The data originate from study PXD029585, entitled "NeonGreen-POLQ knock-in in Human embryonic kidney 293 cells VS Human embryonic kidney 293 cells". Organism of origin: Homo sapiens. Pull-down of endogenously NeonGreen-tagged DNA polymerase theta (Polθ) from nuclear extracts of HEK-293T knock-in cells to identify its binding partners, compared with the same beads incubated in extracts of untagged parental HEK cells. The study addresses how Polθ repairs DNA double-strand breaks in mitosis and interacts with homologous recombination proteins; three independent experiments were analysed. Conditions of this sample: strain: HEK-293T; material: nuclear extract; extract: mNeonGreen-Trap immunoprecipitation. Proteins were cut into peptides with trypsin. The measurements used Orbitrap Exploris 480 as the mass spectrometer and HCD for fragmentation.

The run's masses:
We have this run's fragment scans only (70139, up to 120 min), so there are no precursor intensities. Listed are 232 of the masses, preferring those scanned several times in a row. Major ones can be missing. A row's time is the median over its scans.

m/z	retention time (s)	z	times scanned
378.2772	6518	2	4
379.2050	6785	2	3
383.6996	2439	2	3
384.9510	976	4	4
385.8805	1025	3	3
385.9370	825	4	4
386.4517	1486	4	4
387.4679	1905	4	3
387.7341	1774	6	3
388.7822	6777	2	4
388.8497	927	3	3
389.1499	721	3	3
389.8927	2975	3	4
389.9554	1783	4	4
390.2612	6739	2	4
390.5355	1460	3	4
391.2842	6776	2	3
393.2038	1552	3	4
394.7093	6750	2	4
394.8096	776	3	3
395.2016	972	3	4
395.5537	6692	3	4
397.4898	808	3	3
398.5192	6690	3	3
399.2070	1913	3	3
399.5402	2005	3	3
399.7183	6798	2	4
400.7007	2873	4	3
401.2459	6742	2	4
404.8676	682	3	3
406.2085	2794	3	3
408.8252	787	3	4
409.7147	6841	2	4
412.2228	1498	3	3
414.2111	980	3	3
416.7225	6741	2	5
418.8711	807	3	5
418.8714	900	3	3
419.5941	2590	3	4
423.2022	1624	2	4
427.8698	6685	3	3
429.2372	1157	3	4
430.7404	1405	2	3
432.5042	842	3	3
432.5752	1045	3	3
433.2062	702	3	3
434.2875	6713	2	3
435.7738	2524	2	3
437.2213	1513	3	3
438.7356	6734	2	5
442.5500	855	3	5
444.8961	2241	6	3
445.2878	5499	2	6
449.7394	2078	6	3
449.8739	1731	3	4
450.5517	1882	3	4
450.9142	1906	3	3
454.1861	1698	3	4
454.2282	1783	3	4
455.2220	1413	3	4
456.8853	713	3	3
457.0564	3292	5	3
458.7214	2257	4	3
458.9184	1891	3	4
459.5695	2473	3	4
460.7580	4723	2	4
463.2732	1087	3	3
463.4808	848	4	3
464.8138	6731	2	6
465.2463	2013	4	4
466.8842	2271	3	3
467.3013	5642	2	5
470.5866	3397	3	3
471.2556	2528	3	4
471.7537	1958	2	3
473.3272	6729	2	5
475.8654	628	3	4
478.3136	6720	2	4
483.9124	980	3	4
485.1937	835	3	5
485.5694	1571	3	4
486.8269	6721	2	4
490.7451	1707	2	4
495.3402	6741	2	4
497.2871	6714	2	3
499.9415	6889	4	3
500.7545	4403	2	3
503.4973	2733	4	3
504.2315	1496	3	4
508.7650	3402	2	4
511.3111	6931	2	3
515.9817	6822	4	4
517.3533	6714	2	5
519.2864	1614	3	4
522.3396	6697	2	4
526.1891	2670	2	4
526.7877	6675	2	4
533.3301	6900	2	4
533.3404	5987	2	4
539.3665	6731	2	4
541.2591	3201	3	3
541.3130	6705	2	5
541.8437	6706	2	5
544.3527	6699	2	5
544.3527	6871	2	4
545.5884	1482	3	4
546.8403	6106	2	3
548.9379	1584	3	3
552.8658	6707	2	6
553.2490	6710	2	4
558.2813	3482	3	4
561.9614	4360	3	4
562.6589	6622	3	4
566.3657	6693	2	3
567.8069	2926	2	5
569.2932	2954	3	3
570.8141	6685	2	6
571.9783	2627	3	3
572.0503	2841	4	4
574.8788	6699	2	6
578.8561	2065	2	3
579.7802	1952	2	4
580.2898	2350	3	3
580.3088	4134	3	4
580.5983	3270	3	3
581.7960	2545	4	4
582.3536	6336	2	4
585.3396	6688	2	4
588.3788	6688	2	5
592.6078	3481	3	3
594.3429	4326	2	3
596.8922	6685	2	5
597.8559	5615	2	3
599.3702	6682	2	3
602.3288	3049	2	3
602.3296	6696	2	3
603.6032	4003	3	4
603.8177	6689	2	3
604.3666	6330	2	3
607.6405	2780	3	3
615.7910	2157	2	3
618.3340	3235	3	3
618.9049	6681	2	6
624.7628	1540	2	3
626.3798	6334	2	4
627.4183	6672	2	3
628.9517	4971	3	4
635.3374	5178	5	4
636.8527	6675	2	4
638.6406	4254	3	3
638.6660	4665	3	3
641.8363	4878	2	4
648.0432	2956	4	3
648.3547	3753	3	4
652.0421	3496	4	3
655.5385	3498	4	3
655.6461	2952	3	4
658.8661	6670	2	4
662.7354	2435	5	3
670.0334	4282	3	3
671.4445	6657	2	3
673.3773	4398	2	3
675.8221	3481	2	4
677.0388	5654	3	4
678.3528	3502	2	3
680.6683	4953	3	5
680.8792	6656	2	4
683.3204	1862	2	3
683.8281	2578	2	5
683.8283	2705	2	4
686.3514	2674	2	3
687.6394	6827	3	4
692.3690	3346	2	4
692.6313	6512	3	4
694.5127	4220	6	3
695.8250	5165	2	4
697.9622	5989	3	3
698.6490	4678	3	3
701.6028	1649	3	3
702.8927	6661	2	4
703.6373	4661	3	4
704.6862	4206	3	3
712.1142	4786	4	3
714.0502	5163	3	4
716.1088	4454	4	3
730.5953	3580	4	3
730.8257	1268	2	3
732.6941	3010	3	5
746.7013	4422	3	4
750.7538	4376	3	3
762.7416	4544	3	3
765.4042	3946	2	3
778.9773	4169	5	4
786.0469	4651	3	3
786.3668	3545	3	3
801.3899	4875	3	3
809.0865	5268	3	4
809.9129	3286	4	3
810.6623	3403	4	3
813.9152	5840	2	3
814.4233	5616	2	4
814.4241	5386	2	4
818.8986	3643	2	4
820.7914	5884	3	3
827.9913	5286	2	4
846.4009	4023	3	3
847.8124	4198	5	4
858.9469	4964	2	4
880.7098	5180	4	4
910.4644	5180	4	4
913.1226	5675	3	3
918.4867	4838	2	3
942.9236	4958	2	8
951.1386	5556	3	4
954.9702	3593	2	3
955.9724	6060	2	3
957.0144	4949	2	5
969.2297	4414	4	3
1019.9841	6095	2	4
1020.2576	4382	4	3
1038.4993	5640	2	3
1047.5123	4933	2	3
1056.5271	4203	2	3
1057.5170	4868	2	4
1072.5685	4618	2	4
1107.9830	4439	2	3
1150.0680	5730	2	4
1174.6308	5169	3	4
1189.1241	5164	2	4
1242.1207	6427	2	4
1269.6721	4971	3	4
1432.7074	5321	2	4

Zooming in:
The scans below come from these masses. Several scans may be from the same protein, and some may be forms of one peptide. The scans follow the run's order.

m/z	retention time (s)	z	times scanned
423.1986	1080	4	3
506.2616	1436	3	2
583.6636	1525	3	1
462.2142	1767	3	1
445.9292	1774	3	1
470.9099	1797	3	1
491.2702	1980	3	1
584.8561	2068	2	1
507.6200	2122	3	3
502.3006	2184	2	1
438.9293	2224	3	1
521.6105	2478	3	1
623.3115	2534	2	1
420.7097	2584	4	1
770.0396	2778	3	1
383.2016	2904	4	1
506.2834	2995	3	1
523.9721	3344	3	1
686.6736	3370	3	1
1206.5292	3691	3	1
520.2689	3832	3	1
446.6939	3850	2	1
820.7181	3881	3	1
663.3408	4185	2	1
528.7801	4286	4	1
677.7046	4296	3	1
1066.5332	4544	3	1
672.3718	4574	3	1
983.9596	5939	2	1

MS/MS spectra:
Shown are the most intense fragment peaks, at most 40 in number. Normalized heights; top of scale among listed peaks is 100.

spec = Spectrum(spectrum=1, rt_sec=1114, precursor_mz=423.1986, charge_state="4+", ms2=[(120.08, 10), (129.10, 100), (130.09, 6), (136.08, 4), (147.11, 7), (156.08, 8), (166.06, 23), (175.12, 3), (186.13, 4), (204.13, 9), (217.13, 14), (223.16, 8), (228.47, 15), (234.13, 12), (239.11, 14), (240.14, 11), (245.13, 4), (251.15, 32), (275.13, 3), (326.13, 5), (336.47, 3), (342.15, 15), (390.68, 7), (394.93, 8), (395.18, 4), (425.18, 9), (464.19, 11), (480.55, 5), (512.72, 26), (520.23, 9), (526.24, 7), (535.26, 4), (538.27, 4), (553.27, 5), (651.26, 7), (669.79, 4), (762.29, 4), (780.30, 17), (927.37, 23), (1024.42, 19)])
Ions assigned: y1 +K (147.11), y2 +G (204.13), y8 (927.37), y8++ (464.19), y9 +P (1024.42), y9++ (512.72), y12++ +GEK (669.79), y13+++ +T (480.55), y14+++ +H (526.24), y14++++ (394.93), b2 +IH (251.15), b5 +TGE (538.27), y1-H2O (129.10), y1-NH3 (130.09), y2-H2O (186.13), a2 (223.16), internal HTGE (425.18), imm Y (136.08)
Candidates: {"IHTGEKPYQCPECGK": "firm, 99%"}
From: Zinc finger protein 572 (ZNF572, Q7Z3I7)

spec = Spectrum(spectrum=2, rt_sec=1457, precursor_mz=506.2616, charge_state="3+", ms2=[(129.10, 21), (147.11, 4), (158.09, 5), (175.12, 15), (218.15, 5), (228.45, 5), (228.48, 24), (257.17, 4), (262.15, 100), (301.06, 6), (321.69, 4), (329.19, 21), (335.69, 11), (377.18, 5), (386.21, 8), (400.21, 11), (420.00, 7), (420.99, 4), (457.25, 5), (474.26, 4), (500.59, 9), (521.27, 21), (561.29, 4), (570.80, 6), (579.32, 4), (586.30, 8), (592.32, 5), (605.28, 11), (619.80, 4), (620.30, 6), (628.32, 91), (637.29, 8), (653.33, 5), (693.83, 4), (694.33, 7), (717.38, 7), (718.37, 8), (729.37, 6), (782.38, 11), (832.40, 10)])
Ions assigned: y1 +R (175.12), y2 +S (262.15), y3 +D (377.18), y5 +EV (605.28), y6 +I (718.37), b5++ (335.69), b6++ +E (400.21), b8++ +IE (521.27), b9++ +V (570.80), b10++ +D (628.32), y1-NH3 (158.09), b5-NH3 (653.33), b6-NH3 (782.38), b10-NH3++ (619.80), p-NH3+++ (500.59), b10-NH3++ 13C (620.30)
Candidates: {"RVREEEIEVDSR": "firm, 99%"}
From: Nucleolar and coiled-body phosphoprotein 1 (NOLC1, Q14978)

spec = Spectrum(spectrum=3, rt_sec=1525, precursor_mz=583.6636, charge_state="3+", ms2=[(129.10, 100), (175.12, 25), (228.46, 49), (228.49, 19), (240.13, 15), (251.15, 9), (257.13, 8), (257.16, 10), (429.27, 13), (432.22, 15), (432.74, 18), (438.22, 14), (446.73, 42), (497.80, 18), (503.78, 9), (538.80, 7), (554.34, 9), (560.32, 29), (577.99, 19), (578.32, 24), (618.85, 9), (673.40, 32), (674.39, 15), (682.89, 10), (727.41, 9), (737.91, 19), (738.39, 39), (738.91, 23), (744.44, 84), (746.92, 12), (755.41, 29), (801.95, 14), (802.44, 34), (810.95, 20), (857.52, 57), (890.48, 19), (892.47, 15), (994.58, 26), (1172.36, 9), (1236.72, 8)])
Ions assigned: y1 +R (175.12), y3 +QE (432.22), y4 +K (560.32), y5 +L (673.40), y6 +A (744.44), y7 +L (857.52), y7++ (429.27), y8 +H (994.58), y8++ (497.80), y9++ +L (554.34), y10 +E (1236.72), y10++ (618.85), y11++ +Q (682.89), y12++ +Q (746.92), y13++ +Q (810.95), b2 +KQ (257.16), b6 (755.41), b7 +H (892.47), b7++ (446.73), b9++ +LA (538.80), y6-NH3 (727.41), y12-H2O++ (737.91), y12-NH3++ (738.39), y13-H2O++ (801.95), y13-NH3++ (802.44), b2-NH3 (240.13), b7-NH3++ (438.22), p-NH3+++ (577.99), internal LH (251.15), internal QQ (257.13), p-NH3+++ 13C (578.32)
Candidates: {"KQQQELHLALKQER": "firm, 99%"}
From: Ribosomal RNA processing protein 36 homolog (RRP36, Q96EU6)

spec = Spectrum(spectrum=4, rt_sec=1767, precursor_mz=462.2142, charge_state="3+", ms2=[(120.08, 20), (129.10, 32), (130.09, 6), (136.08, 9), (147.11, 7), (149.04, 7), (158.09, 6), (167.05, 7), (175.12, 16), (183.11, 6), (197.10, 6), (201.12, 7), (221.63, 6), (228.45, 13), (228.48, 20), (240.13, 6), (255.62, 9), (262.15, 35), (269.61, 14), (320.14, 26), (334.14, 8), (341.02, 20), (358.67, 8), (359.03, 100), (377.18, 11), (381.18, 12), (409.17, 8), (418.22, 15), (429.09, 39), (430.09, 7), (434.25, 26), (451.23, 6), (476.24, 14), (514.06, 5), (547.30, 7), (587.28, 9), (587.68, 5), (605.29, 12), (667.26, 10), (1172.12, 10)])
Compared with scan 2, the neutral mass is about 132.14 Da lighter. The peaks in common include scan 2's y1, y2, y3 and y5. Moved by the same mass, divided by the ion's charge: that scan's b5++ to 269.61 (b4++ here), b6++ to 334.14 (b5++ here).
Ions assigned: y1 +R (175.12), y2 +S (262.15), y3 +D (377.18), y4 +V (476.24), y5 +E (605.29), b3 +VRE(al) (409.17), b4++ +E (269.61), b5 +E (667.26), b5++ (334.14), y1-NH3 (158.09), y5-H2O (587.28), b2-NH3++ (120.08), a3 (381.18)
Candidates: {"VREEEIEVDSR, carrying an aluminium ion in place of three protons (+23.958 Da) at an undetermined site": "good, 90%"}
From: Nucleolar and coiled-body phosphoprotein 1 (NOLC1, Q14978)

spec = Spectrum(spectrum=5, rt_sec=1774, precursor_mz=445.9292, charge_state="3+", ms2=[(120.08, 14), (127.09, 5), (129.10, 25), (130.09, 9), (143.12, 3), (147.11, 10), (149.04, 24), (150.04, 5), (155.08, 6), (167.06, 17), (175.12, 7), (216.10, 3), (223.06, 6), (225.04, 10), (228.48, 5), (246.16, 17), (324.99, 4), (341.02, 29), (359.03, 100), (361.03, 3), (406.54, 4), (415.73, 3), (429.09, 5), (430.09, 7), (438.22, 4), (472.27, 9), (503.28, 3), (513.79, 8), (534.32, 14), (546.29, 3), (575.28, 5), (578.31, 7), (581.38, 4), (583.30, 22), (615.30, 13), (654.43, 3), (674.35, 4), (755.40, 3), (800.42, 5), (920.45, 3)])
Relative to scan 3, this peptide measures about 413.20 Da lighter. The peaks in common include that scan's b6. Shifted by that mass: scan 3's y4 to 147.11 (y1 here), y8 to 581.38 (y5 here).
Ions assigned: y1 +K (147.11), y5 (581.38), b6 (755.40), b8++ +HL (503.28), y1-H2O (129.10), y1-NH3 (130.09), b2-H2O++ (120.08), b7-NH3++ (438.22)
Candidates: {"KQQQELHLALK": "good, 90%"}
From: Ribosomal RNA processing protein 36 homolog (RRP36, Q96EU6)

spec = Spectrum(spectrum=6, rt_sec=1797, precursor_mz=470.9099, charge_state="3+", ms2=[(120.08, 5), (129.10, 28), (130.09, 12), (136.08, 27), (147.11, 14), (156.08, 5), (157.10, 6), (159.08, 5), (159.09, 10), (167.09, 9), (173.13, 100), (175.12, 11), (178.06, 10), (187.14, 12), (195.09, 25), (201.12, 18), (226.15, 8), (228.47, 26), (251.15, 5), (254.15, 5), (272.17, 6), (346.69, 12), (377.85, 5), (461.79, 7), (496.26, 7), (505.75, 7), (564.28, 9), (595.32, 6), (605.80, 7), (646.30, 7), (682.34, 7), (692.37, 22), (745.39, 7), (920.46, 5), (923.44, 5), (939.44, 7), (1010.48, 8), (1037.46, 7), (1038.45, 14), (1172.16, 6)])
Ions assigned: y1 +K (147.11), y8 (939.44), y9 +A (1010.48), y9++ (505.75), y11++ +SL (605.80), b2 +SI (201.12), y1-H2O (129.10), y1-NH3 (130.09), y5-NH3 (595.32), a2 (173.13)
Candidates: {"SISLASCHQLHSK": "good, 90%"}
From: Small subunit processome component 20 homolog (UTP20, O75691)

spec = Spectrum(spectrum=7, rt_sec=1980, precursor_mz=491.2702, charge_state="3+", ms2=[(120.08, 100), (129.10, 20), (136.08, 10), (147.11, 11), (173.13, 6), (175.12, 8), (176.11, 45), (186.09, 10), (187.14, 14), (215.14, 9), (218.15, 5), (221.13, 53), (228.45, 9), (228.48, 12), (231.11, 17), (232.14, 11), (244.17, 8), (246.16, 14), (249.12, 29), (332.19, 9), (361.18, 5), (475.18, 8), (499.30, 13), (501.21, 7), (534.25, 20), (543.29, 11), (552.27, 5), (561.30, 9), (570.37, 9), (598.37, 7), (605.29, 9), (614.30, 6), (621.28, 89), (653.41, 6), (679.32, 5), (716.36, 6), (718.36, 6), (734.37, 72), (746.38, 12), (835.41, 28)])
Ions assigned: y1 +R (175.12), y2 +A (246.16), y3 +D (361.18), y5 +SI (561.30), y7 +GQ (746.38), b4 (499.30), b5 +V (598.37), y5-H2O (543.29), a5 (570.37)
Candidates: {"TRLQVQGQSIDAR": "good, 90%"}
From: Brain mitochondrial carrier protein 1 (SLC25A14, O95258)

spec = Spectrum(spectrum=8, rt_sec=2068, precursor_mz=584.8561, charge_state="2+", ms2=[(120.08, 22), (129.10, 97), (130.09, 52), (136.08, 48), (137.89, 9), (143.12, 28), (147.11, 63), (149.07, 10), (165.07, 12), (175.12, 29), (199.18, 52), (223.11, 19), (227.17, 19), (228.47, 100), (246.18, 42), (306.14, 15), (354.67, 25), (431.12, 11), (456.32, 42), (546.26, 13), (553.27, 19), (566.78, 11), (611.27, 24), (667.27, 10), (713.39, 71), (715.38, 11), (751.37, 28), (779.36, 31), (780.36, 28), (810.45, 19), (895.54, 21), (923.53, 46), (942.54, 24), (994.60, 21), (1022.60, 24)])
Ions assigned: y1 +K (147.11), y2 +V (246.18), y4 +PI (456.32), y8 (942.54), b2 +IL (227.17), b6 (713.39), b7 +P (810.45), b8 +I (923.53), b9 +V (1022.60), y1-H2O (129.10), y1-NH3 (130.09), a2 (199.18), a8 (895.54), a9 (994.60)
Candidates: {"ILNTRDPIVK": "firm, 99%"}
From: Armadillo repeat-containing X-linked protein 3 (ARMCX3, Q9UH62)

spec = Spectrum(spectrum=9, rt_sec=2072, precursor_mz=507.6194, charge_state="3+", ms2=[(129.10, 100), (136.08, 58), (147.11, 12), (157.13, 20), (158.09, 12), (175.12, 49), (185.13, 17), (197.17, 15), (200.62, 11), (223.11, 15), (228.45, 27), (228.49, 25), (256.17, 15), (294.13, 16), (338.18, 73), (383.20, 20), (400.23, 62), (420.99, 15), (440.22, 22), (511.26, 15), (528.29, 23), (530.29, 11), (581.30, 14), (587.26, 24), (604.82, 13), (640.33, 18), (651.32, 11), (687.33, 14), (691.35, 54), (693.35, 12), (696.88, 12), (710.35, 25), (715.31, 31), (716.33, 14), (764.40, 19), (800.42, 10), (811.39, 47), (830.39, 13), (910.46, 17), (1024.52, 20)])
Ions assigned: y1 +R (175.12), y2 +Y (338.18), y4 +KD (581.30), y5 +E (710.35), y6 +T (811.39), y7 +V (910.46), y8 +N (1024.52), y10++ +AL (604.82), y11++ +A (640.33), y12++ +L (696.88), y1-NH3 (158.09), internal LAA (256.17), imm Y (136.08)
Candidates: {"KLAALNVTEKDYR": "firm, 99%"}
From: Small subunit processome component 20 homolog (UTP20, O75691)
Looks chimeric with: DRPAM(ox)QLYQPGAR, 3+, precursor 506.92. Ions: y4 (400.23), b4 (440.22), y5 (528.29), b5 (587.26), y6 (691.35)

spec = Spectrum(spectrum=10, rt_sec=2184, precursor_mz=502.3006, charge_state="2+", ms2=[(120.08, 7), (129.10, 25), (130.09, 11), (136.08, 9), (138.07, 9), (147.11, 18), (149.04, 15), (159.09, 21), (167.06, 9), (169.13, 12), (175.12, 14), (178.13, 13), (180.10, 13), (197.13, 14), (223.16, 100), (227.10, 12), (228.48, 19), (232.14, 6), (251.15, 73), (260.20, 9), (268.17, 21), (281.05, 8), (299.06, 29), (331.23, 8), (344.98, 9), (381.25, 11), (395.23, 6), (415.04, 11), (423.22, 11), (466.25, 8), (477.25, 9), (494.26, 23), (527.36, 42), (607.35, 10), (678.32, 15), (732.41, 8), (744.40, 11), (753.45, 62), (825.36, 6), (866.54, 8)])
Ions assigned: y1 +K (147.11), y2 +I (260.20), y3 +A (331.23), y5 +PV (527.36), y7 +PE (753.45), y8 +L (866.54), b2 +HL (251.15), b4 +PE (477.25), b7 +PVA (744.40), y1-H2O (129.10), y1-NH3 (130.09), a2 (223.16), internal PV-CO (169.13), internal PV (197.13), internal PE (227.10), internal PVA (268.17), internal PVAI (381.25), internal PEPV (423.22), internal PEPVA (494.26), internal PEPVAI (607.35)
Candidates: {"HLPEPVAIK": "firm, 99%"}
From: Small subunit processome component 20 homolog (UTP20, O75691)

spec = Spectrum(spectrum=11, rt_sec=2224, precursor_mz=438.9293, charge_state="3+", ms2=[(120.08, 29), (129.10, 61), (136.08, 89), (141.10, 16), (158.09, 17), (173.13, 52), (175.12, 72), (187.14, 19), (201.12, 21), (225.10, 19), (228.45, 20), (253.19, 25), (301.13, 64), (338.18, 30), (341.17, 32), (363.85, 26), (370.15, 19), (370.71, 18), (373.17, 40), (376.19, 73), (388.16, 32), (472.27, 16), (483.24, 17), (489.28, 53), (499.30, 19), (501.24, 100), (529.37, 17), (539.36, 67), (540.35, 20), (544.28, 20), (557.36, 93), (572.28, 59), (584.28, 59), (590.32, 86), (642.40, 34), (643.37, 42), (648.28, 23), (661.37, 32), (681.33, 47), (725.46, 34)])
Ions assigned: y1 +R (175.12), y4 +TVN (489.28), y1-NH3 (158.09)
Candidates: {"KLDIKVETVNR": "tentative, 60%"}
From: Kin of IRRE-like protein 1 (KIRREL1, Q96J84), if the peptide is right
Looks chimeric with: YHSLAPM(ox)YYR, 3+, precursor 439.54. Ions: b2 (301.13), y2 (338.18), b3 (388.16), b4 (501.24), b5 (572.28), y4 (648.28)

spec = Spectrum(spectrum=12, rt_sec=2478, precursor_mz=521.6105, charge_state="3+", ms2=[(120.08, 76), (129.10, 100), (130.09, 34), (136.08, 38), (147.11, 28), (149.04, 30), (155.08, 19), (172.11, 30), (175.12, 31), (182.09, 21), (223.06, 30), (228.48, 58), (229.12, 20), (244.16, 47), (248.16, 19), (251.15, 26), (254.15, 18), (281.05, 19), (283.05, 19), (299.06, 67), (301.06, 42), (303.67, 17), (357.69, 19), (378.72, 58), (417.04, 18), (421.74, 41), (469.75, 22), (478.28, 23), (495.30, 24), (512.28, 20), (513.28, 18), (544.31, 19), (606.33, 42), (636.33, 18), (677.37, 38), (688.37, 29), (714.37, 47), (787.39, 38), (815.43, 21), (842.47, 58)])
Ions assigned: y1 +K (147.11), y2 +P (244.16), y7 (787.39), b2 +HL (251.15), b4 +LN (478.28), b5 +Q (606.33), b5++ (303.67), b6 +A (677.37), y1-H2O (129.10), y1-NH3 (130.09)
Candidates: {"HLLNQAVGEEEVPK": "firm, 99%"}
From: Nuclear speckle splicing regulatory protein 1 (NSRP1, Q9H0G5)

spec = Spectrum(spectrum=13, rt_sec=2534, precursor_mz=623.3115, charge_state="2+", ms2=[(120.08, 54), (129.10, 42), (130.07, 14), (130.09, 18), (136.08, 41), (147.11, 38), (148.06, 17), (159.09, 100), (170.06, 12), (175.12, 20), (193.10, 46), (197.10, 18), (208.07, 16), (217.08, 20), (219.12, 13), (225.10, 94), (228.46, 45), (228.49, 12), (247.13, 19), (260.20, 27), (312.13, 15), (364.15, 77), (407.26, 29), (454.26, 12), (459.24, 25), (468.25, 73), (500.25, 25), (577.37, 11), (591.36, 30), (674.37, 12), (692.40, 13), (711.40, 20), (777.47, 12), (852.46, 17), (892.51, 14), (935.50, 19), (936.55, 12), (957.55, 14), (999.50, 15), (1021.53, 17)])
Ions assigned: y1 +E (148.06), y2 +V (247.13), y9 (1021.53), b2 +SH (225.10), b3 +S (312.13), b8 (852.46), b9 +M(ox) (999.50), b9++ (500.25), y8-NH3++ (459.24), b9-CH4SO (935.50), a2 (197.10)
Candidates: {"SHSLKDLAM(ox)VE": "firm, 99%"}
From: Small subunit processome component 20 homolog (UTP20, O75691)

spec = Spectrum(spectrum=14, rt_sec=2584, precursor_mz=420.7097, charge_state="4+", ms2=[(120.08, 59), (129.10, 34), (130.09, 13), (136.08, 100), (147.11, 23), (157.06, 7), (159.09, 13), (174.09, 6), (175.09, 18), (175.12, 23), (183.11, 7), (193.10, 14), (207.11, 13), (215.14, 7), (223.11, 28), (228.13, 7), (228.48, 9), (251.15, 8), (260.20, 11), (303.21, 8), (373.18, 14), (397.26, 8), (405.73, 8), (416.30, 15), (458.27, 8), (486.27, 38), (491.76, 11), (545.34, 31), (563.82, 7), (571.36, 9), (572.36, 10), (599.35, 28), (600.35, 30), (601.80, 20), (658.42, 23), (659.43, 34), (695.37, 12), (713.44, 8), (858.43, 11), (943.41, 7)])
Ions assigned: y1 +K (147.11), y2 +I (260.20), y3 +H (397.26), y6++ +HYI (405.73), y8++ +GD (491.76), y10++ +GY (601.80), b2 +IN (228.13), y1-H2O (129.10), y1-NH3 (130.09), imm Y (136.08)
Candidates: {"INSYGYGDHYIHIK": "firm, 99%"}
From: DnaJ homolog subfamily A member 3, mitochondrial (DNAJA3, Q96EY1)

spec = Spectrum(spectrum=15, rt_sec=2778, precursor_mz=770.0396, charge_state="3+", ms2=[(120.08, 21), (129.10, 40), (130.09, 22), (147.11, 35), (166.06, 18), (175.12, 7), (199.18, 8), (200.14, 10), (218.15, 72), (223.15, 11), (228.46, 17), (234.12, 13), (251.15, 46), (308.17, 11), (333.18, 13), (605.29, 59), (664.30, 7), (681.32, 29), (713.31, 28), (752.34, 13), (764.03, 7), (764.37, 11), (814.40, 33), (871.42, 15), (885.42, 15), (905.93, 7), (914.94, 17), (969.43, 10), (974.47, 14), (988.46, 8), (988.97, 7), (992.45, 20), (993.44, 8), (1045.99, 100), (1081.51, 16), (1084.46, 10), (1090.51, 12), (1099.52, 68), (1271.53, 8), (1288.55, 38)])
Ions assigned: y1 +K (147.11), y2 +A (218.15), y3 +D (333.18), y6 +NSF (681.32), y11++ (605.29), b7 (885.42), b9 +VD (1099.52), b14++ (814.40), b15++ +N (871.42), b16++ +S (914.94), b17++ +F (988.46), b18++ +D (1045.99), b19++ +A (1081.51), y1-H2O (129.10), y1-NH3 (130.09), y2-H2O (200.14), y6-NH3 (664.30), b2-NH3++ (120.08), b16-H2O++ (905.93), p-H2O+++ (764.03), p-NH3+++ (764.37)
Candidates: {"VREEEIEVDSRVADNSFDAK": "good, 90%"}
From: Nucleolar and coiled-body phosphoprotein 1 (NOLC1, Q14978)

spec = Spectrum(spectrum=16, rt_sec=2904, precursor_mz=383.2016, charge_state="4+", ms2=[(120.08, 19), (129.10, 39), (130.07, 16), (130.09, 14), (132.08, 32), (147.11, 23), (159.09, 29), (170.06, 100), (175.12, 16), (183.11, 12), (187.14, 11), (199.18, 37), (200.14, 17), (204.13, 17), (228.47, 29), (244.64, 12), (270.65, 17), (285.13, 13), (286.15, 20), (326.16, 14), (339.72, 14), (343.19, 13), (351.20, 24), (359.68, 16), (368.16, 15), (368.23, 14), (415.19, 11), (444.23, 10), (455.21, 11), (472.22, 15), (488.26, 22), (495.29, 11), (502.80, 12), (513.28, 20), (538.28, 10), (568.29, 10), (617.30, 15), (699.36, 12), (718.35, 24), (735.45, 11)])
Ions assigned: y1 +K (147.11), y2 +G (204.13), y3 +F (351.20), y4 +H (488.26), y4++ (244.64), y5 +E (617.30), y6 +T (718.35), y6++ (359.68), b2 +WR (343.19), b3 +E (472.22), b5 +LN (699.36), y1-H2O (129.10), y1-NH3 (130.09), b2-NH3 (326.16), b3-NH3 (455.21), b4-NH3 (568.29), a3 (444.23), internal RELN (513.28), imm F (120.08), imm W (159.09)
Candidates: {"WRELNLTEHFGK": "firm, 99%"}
From: Small subunit processome component 20 homolog (UTP20, O75691)

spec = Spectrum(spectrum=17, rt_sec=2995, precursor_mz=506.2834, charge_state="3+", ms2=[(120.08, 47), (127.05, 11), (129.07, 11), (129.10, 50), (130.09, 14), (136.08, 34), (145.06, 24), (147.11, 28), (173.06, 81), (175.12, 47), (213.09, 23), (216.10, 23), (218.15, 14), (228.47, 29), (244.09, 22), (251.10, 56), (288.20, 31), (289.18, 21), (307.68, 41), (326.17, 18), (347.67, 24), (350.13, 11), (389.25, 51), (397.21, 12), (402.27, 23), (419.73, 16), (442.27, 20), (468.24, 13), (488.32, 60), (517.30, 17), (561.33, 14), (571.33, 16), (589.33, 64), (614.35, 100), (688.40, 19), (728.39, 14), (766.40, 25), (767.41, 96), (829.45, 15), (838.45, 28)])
Ions assigned: y1 +K (147.11), y2 +A (218.15), y3 +A (289.18), y4 +I (402.27), y5 +D (517.30), y6 +P (614.35), y6++ (307.68), y7 +N (728.39), y8 +T (829.45), b4 (442.27), b5 +F (589.33), b6 +V (688.40), y1-H2O (129.10), y1-NH3 (130.09), b5-H2O (571.33), a5 (561.33), internal PDI (326.17), internal PDIA (397.21), internal PDIAA (468.24), imm F (120.08)
Candidates: {"KALEFVTNPDIAAK": "firm, 99%"}
From: Small subunit processome component 20 homolog (UTP20, O75691)

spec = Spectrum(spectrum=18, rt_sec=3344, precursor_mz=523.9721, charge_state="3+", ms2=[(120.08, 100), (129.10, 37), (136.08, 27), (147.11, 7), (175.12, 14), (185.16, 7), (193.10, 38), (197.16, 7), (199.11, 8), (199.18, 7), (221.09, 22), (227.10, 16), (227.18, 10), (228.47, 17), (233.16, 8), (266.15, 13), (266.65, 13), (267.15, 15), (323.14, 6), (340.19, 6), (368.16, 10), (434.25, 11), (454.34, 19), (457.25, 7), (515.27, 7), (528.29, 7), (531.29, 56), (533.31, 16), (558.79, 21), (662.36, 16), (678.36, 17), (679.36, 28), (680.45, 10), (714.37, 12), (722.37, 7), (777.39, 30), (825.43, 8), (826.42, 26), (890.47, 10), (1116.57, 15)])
Ions assigned: y1 +K (147.11), y5 (662.36), y6 +D (777.39), y7 +I (890.47), y9 +PE (1116.57), y9++ (558.79), b4 (454.34), y1-H2O (129.10)
Candidates: {"KLLVPEIDEVMRK": "firm, 99%"}
From: Small subunit processome component 20 homolog (UTP20, O75691)
Looks chimeric with: GYFFPTSAR, 2+, precursor 523.26. Ions: y1 (175.12), b2 (221.09), b3 (368.16), y5 (531.29), y6 (678.36), y7 (825.43)

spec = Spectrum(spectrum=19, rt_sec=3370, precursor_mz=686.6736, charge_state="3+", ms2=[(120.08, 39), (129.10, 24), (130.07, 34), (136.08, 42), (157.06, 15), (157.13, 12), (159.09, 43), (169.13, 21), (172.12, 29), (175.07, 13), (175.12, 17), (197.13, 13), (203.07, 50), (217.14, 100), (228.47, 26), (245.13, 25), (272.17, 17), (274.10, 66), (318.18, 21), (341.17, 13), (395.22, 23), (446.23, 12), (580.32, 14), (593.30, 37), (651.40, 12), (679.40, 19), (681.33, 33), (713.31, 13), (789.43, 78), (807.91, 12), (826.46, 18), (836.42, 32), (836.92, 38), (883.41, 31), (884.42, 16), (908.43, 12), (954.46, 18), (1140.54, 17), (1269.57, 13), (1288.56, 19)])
Ions assigned: y3 +NGK (318.18), y4 +Q (446.23), y5 +F (593.30), y7 +PV (789.43), y7++ (395.22), y11++ (681.33), y13++ +PR (807.91), y14++ +G (836.42), b2 +SD (203.07), b3 +A (274.10), b9 (954.46), b10 +W (1140.54), b11 +E (1269.57), y1-H2O (129.10), a2 (175.07), internal PV-CO (169.13), internal PV (197.13), imm F (120.08), imm W (159.09), y14++ 13C (836.92)
Candidates: {"SDAIGPREQWEPVFQNGK": "firm, 99%"}
From: Protein FRG1 (FRG1, Q14331)

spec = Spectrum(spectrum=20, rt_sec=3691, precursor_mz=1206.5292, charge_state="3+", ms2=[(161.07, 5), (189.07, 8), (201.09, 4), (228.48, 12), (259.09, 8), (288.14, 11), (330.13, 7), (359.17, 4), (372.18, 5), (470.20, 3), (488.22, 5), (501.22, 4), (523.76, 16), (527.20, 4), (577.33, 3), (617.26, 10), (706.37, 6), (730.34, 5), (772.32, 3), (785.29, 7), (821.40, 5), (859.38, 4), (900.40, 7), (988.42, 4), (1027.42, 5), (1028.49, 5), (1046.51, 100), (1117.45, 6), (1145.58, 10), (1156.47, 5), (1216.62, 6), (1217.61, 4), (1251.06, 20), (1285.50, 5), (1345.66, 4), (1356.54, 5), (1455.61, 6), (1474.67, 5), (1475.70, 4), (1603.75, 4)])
Ions assigned: y5 (577.33), y6 +E (706.37), y7 +D (821.40), y9 +PQ (1046.51), y9++ (523.76), y10 +V (1145.58), y11 +A (1216.62), y12 +E (1345.66), y14 +EE (1603.75), y23++ (1251.06), b2 +GM (189.07), b3 +V (288.14), b4 +A (359.17), b5 +E (488.22), b6 +E (617.26), b7 +I (730.34), b8 +E (859.38), b9 +E (988.42), y9-H2O (1028.49), b5-H2O (470.20), a2 (161.07), internal AE (201.09), internal EE (259.09), internal AEE (330.13), internal EEI (372.18), internal EEIE (501.22)
Candidates: {"GMVAEEIEEEPAAGDDEELEEEAVPQDESSQKK": "firm, 99%"}
From: Small subunit processome component 20 homolog (UTP20, O75691)

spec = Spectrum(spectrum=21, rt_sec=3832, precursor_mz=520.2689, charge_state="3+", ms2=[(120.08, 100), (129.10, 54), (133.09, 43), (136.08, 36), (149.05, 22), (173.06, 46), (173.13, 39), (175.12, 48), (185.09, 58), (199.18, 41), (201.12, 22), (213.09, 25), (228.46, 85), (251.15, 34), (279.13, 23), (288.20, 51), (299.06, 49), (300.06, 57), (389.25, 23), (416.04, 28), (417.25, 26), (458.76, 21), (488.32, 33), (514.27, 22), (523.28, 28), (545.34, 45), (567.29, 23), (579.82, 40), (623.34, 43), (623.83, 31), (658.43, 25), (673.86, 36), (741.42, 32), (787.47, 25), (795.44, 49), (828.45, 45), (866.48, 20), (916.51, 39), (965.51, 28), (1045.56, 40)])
Ions assigned: y1 +R (175.12), y2 +I (288.20), y3 +E (417.25), y4 +K (545.34), y5 +I (658.43), y6 +E (787.47), y7 +E (916.51), y7++ (458.76), y8 +E (1045.56), y8++ (523.28), y9++ +L (579.82), y10++ +S (623.34), y11++ +T (673.86), b2 +DP (213.09), a2 (185.09), p-H2O+++ (514.27)
Candidates: {"DPTSLEEEIKEIR": "firm, 99%"}
From: Glycerol-3-phosphate acyltransferase 4 (GPAT4, Q86UL3)

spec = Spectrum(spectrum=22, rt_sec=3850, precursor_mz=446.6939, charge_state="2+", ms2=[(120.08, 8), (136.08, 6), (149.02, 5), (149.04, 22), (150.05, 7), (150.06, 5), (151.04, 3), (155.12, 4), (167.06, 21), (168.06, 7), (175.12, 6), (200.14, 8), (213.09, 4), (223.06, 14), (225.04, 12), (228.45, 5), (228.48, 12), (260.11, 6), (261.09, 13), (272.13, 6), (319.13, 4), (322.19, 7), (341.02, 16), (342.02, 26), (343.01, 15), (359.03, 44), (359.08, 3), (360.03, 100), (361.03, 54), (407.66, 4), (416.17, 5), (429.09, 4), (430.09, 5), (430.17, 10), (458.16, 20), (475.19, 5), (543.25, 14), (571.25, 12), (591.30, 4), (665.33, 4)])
Ions assigned: -
Candidates: none found

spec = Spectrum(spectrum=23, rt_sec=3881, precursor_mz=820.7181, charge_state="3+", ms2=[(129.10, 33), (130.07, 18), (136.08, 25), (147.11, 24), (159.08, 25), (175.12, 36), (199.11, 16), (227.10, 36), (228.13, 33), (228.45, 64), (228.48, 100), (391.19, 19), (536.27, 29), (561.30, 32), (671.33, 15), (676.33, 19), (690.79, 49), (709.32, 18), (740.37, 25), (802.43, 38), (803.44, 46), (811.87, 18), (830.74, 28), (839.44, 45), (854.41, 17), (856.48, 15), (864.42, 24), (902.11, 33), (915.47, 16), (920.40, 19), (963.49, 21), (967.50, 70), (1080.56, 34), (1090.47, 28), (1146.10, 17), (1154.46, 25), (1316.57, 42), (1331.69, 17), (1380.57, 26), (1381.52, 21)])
Ions assigned: y1 +R (175.12), y3 +SE (391.19), y5 +GL (561.30), y6 +D (676.33), y8 +ED (920.40), y10 +SM(ox) (1154.46), y12 +PE (1380.57), y12++ (690.79), b6 (740.37), b7 +V (839.44), b8 +Q (967.50), b9 +L (1080.56), y12-CH4SO (1316.57)
Candidates: {"ILNHFDVQLPESM(ox)EDDGLSER": "firm, 99%"}
From: Small subunit processome component 20 homolog (UTP20, O75691)

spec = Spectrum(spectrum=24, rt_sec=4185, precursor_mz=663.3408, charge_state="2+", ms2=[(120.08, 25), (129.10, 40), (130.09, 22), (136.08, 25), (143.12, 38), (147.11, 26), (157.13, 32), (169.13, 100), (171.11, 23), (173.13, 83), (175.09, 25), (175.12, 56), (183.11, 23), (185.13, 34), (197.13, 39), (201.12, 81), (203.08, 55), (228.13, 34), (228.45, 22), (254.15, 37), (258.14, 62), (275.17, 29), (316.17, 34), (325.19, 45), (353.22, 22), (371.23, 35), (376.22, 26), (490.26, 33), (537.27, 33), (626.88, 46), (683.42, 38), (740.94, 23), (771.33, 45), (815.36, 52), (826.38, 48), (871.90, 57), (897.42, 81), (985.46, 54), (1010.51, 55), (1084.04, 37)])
Ions assigned: y1 +R (175.12), y7 (826.38), y8 +A (897.42), y9 +L (1010.51), b2 +MA (203.08), b3 +L (316.17), a2 (175.09), imm F (120.08)
Candidates: {"MALLASNSCFIR": "good, 90%"}
From: Protein FRG1 (FRG1, Q14331)

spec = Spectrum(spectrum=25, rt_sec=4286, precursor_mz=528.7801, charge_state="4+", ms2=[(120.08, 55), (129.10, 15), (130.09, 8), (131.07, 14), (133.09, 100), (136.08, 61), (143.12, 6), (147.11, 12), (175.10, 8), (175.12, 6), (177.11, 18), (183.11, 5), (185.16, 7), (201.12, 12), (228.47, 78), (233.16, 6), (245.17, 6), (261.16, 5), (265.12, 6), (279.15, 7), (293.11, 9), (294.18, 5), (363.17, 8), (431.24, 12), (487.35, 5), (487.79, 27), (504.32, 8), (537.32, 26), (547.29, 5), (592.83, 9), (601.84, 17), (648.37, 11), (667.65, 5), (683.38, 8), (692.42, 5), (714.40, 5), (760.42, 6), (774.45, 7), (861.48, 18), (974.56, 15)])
Ions assigned: y1 +K (147.11), y6 (774.45), y7 +S (861.48), y7++ (431.24), y8 +L (974.56), y8++ (487.79), y9++ +V (537.32), y10++ +E (601.84), y11++ +Y (683.38), b3 +FSQ (363.17), b5 +LA (547.29), y1-H2O (129.10), y1-NH3 (130.09), y10-H2O++ (592.83), internal LS-H2O (183.11), internal LS (201.12), internal YE-CO (265.12), internal YE (293.11), imm F (120.08), imm Y (136.08)
Candidates: {"FSQLAEAYEVLSDEVKRK": "firm, 99%"}
From: DnaJ homolog subfamily A member 3, mitochondrial (DNAJA3, Q96EY1)

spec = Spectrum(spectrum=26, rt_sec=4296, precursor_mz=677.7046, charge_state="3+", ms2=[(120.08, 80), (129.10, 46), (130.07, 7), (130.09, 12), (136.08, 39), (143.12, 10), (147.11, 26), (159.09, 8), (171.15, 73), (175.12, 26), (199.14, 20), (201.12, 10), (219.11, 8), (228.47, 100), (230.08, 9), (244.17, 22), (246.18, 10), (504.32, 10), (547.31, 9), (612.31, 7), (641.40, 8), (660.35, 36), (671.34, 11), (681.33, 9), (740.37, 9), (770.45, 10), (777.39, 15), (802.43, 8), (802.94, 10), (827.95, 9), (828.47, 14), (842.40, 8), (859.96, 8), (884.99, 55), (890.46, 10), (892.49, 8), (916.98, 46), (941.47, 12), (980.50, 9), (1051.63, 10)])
Ions assigned: y1 +K (147.11), y2 +V (246.18), y8 (892.49), y14++ (802.43), y15++ +D (859.96), y16++ +N (916.98), b2 +VV (199.14), y1-H2O (129.10), y1-NH3 (130.09), y14-CH4SO++ (770.45), a2 (171.15), imm F (120.08), y14++ 13C (802.94)
Candidates: {"VVNDEEVVRVPLAFAM(ox)VK": "good, 90%"}
From: Small subunit processome component 20 homolog (UTP20, O75691)

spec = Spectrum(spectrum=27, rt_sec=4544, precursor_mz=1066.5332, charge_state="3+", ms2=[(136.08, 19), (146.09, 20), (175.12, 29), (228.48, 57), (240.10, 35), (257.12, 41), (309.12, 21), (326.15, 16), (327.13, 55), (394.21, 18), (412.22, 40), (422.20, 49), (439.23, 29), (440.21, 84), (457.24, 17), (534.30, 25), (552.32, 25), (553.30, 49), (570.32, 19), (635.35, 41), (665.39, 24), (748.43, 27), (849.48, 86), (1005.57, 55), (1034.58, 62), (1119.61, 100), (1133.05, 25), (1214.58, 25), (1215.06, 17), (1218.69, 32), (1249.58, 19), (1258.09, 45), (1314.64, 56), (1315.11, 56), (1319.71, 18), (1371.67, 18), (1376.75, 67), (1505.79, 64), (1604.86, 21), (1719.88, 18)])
Ions assigned: y1 +R (175.12), y5 (534.30), y6 +T (635.35), y7 +L (748.43), y8 +T (849.48), y10 +GV (1005.57), y11 +N (1119.61), y12 +V (1218.69), y13 +T (1319.71), y14 +G (1376.75), y15 +E (1505.79), y16 +V (1604.86), y17 +D (1719.88), y22++ (1133.05), y23++ +Y (1214.58), y24++ +S (1258.09), y25++ +L (1314.64), b2 +QQ (257.12), b4 +SL (457.24), b5 +I (570.32), y24-NH3++ (1249.58), b2-NH3 (240.10), b3-H2O (326.15), b3-NH3 (327.13), b4-H2O (439.23), b4-NH3 (440.21), b5-H2O (552.32), b5-NH3 (553.30), b6-H2O (665.39), imm Y (136.08)
Candidates: {"QQSLILSYAEDETDVEGTVNGVTLTSSGKR": "firm, 99%"}
From: a variant or close relative of DnaJ homolog subfamily A member 3, mitochondrial (DNAJA3, Q96EY1)

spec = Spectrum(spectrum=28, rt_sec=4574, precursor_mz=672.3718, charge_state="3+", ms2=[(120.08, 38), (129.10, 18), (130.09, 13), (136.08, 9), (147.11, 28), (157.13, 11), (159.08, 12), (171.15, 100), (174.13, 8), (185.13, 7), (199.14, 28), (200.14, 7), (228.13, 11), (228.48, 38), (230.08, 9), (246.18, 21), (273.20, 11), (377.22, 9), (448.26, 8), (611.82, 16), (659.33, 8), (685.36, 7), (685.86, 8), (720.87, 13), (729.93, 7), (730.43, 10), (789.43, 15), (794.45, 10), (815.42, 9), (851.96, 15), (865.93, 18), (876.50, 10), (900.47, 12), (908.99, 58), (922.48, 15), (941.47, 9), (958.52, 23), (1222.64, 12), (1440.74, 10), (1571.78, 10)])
Against scan 26, this peptide measures about 16.00 Da lighter. The peaks in common include that scan's b2, y1 and y2. Shifted by that mass, divided by the ion's charge: scan 26's y8 to 876.50, y14++ to 794.45, y15++ to 851.96, y16++ to 908.99.
Ions assigned: y1 +K (147.11), y2 +V (246.18), y3 +M (377.22), y4 +A (448.26), y8 (876.50), y13++ (729.93), y14++ +E (794.45), y15++ +D (851.96), y16++ +N (908.99), y17++ +V (958.52), b2 +VV (199.14), y1-H2O (129.10), y1-NH3 (130.09), y16-NH3++ (900.47), a2 (171.15), internal LA-CO (157.13), internal LA (185.13), internal ND (230.08), imm F (120.08), y13++ 13C (730.43)
Candidates: {"VVNDEEVVRVPLAFAMVK": "firm, 99%"}
From: Small subunit processome component 20 homolog (UTP20, O75691)

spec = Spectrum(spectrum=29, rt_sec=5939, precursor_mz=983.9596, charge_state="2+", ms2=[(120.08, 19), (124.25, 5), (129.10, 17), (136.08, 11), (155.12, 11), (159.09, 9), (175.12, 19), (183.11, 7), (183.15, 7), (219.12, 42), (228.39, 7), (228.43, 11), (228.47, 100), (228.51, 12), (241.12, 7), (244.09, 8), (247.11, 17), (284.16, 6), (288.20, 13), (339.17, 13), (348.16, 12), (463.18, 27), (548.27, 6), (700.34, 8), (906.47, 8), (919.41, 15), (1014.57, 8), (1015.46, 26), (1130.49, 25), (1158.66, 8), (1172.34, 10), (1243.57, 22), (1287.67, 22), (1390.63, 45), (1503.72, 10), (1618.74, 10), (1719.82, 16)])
Ions assigned: y1 +R (175.12), y5 (700.34), y7 +WE (1015.46), y8 +D (1130.49), y9 +L (1243.57), y10 +F (1390.63), y11 +I (1503.72), y12 +D (1618.74), y13 +T (1719.82), b2 +M(ox)V (247.11), b3 +T (348.16), b4 +D (463.18), b2-CH4SO (183.11), b3-CH4SO (284.16), a2 (219.12), imm F (120.08), imm Y (136.08), imm W (159.09)
Candidates: {"M(ox)VTDIFLDWESYQFR with an M+1 precursor": "firm, 99%"}
From: Small subunit processome component 20 homolog (UTP20, O75691)

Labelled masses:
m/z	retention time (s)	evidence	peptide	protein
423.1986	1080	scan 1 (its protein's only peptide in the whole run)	IHTGEKPYQCPECGK	ZNF572 (rests on one peptide)
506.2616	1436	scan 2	RVREEEIEVDSR	NOLC1
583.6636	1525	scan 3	KQQQELHLALKQER	RRP36
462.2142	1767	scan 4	VREEEIEVDSR with an aluminium ion in place of three protons (+23.958 Da); the site is not settled	NOLC1
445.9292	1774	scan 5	KQQQELHLALK	RRP36
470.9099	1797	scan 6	SISLASCHQLHSK	UTP20
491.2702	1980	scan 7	TRLQVQGQSIDAR	SLC25A14
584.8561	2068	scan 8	ILNTRDPIVK	ARMCX3
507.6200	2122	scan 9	KLAALNVTEKDYR	UTP20
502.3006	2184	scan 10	HLPEPVAIK	UTP20
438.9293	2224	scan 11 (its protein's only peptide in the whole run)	KLDIKVETVNR (uncertain)	KIRREL1, if the peptide is right (rests on one peptide)
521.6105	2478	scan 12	HLLNQAVGEEEVPK	NSRP1
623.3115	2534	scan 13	SHSLKDLAM(ox)VE	UTP20
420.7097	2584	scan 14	INSYGYGDHYIHIK	DNAJA3
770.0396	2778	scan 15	VREEEIEVDSRVADNSFDAK	NOLC1
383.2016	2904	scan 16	WRELNLTEHFGK	UTP20
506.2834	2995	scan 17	KALEFVTNPDIAAK	UTP20
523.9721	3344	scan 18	KLLVPEIDEVMRK	UTP20
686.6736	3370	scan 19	SDAIGPREQWEPVFQNGK	FRG1
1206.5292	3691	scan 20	GMVAEEIEEEPAAGDDEELEEEAVPQDESSQKK	UTP20
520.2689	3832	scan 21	DPTSLEEEIKEIR	GPAT4
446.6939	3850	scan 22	unlabelled	-
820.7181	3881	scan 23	ILNHFDVQLPESM(ox)EDDGLSER	UTP20
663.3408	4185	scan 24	MALLASNSCFIR	FRG1
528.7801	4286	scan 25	FSQLAEAYEVLSDEVKRK	DNAJA3
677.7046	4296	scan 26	VVNDEEVVRVPLAFAM(ox)VK	UTP20
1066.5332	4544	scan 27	QQSLILSYAEDETDVEGTVNGVTLTSSGKR	a variant or close relative of DNAJA3
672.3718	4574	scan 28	VVNDEEVVRVPLAFAMVK	UTP20
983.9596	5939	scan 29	M(ox)VTDIFLDWESYQFR with an M+1 precursor	UTP20

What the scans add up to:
- Scans 2, 4 and 15: 3 peptides of Nucleolar and coiled-body phosphoprotein 1 (NOLC1, Q14978). These scans cover residues 627-647 of its 699 residues.
- Scans 3 and 5: 2 peptides of Ribosomal RNA processing protein 36 homolog (RRP36, Q96EU6). These scans cover residues 186-199 of its 259 residues.
- Scans 6, 9, 10, 13, 16, 17, 18, 20, 23, 26, 28 and 29: 11 peptides of Small subunit processome component 20 homolog (UTP20, O75691). These scans cover residues 55-66, 652-672, 873-905, 1158-1172, 1503-1515, 1812-1829, 2235-2247, 2511-2519, 2531-2543, 2731-2744 and 2775-2785 of its 2785 residues.
- Scans 14, 25 and 27: 3 peptides of DnaJ homolog subfamily A member 3, mitochondrial (DNAJA3, Q96EY1) or of its close relatives.
- Scans 19 and 24: 2 peptides of Protein FRG1 (FRG1, Q14331). These scans cover residues 129-158 of its 258 residues.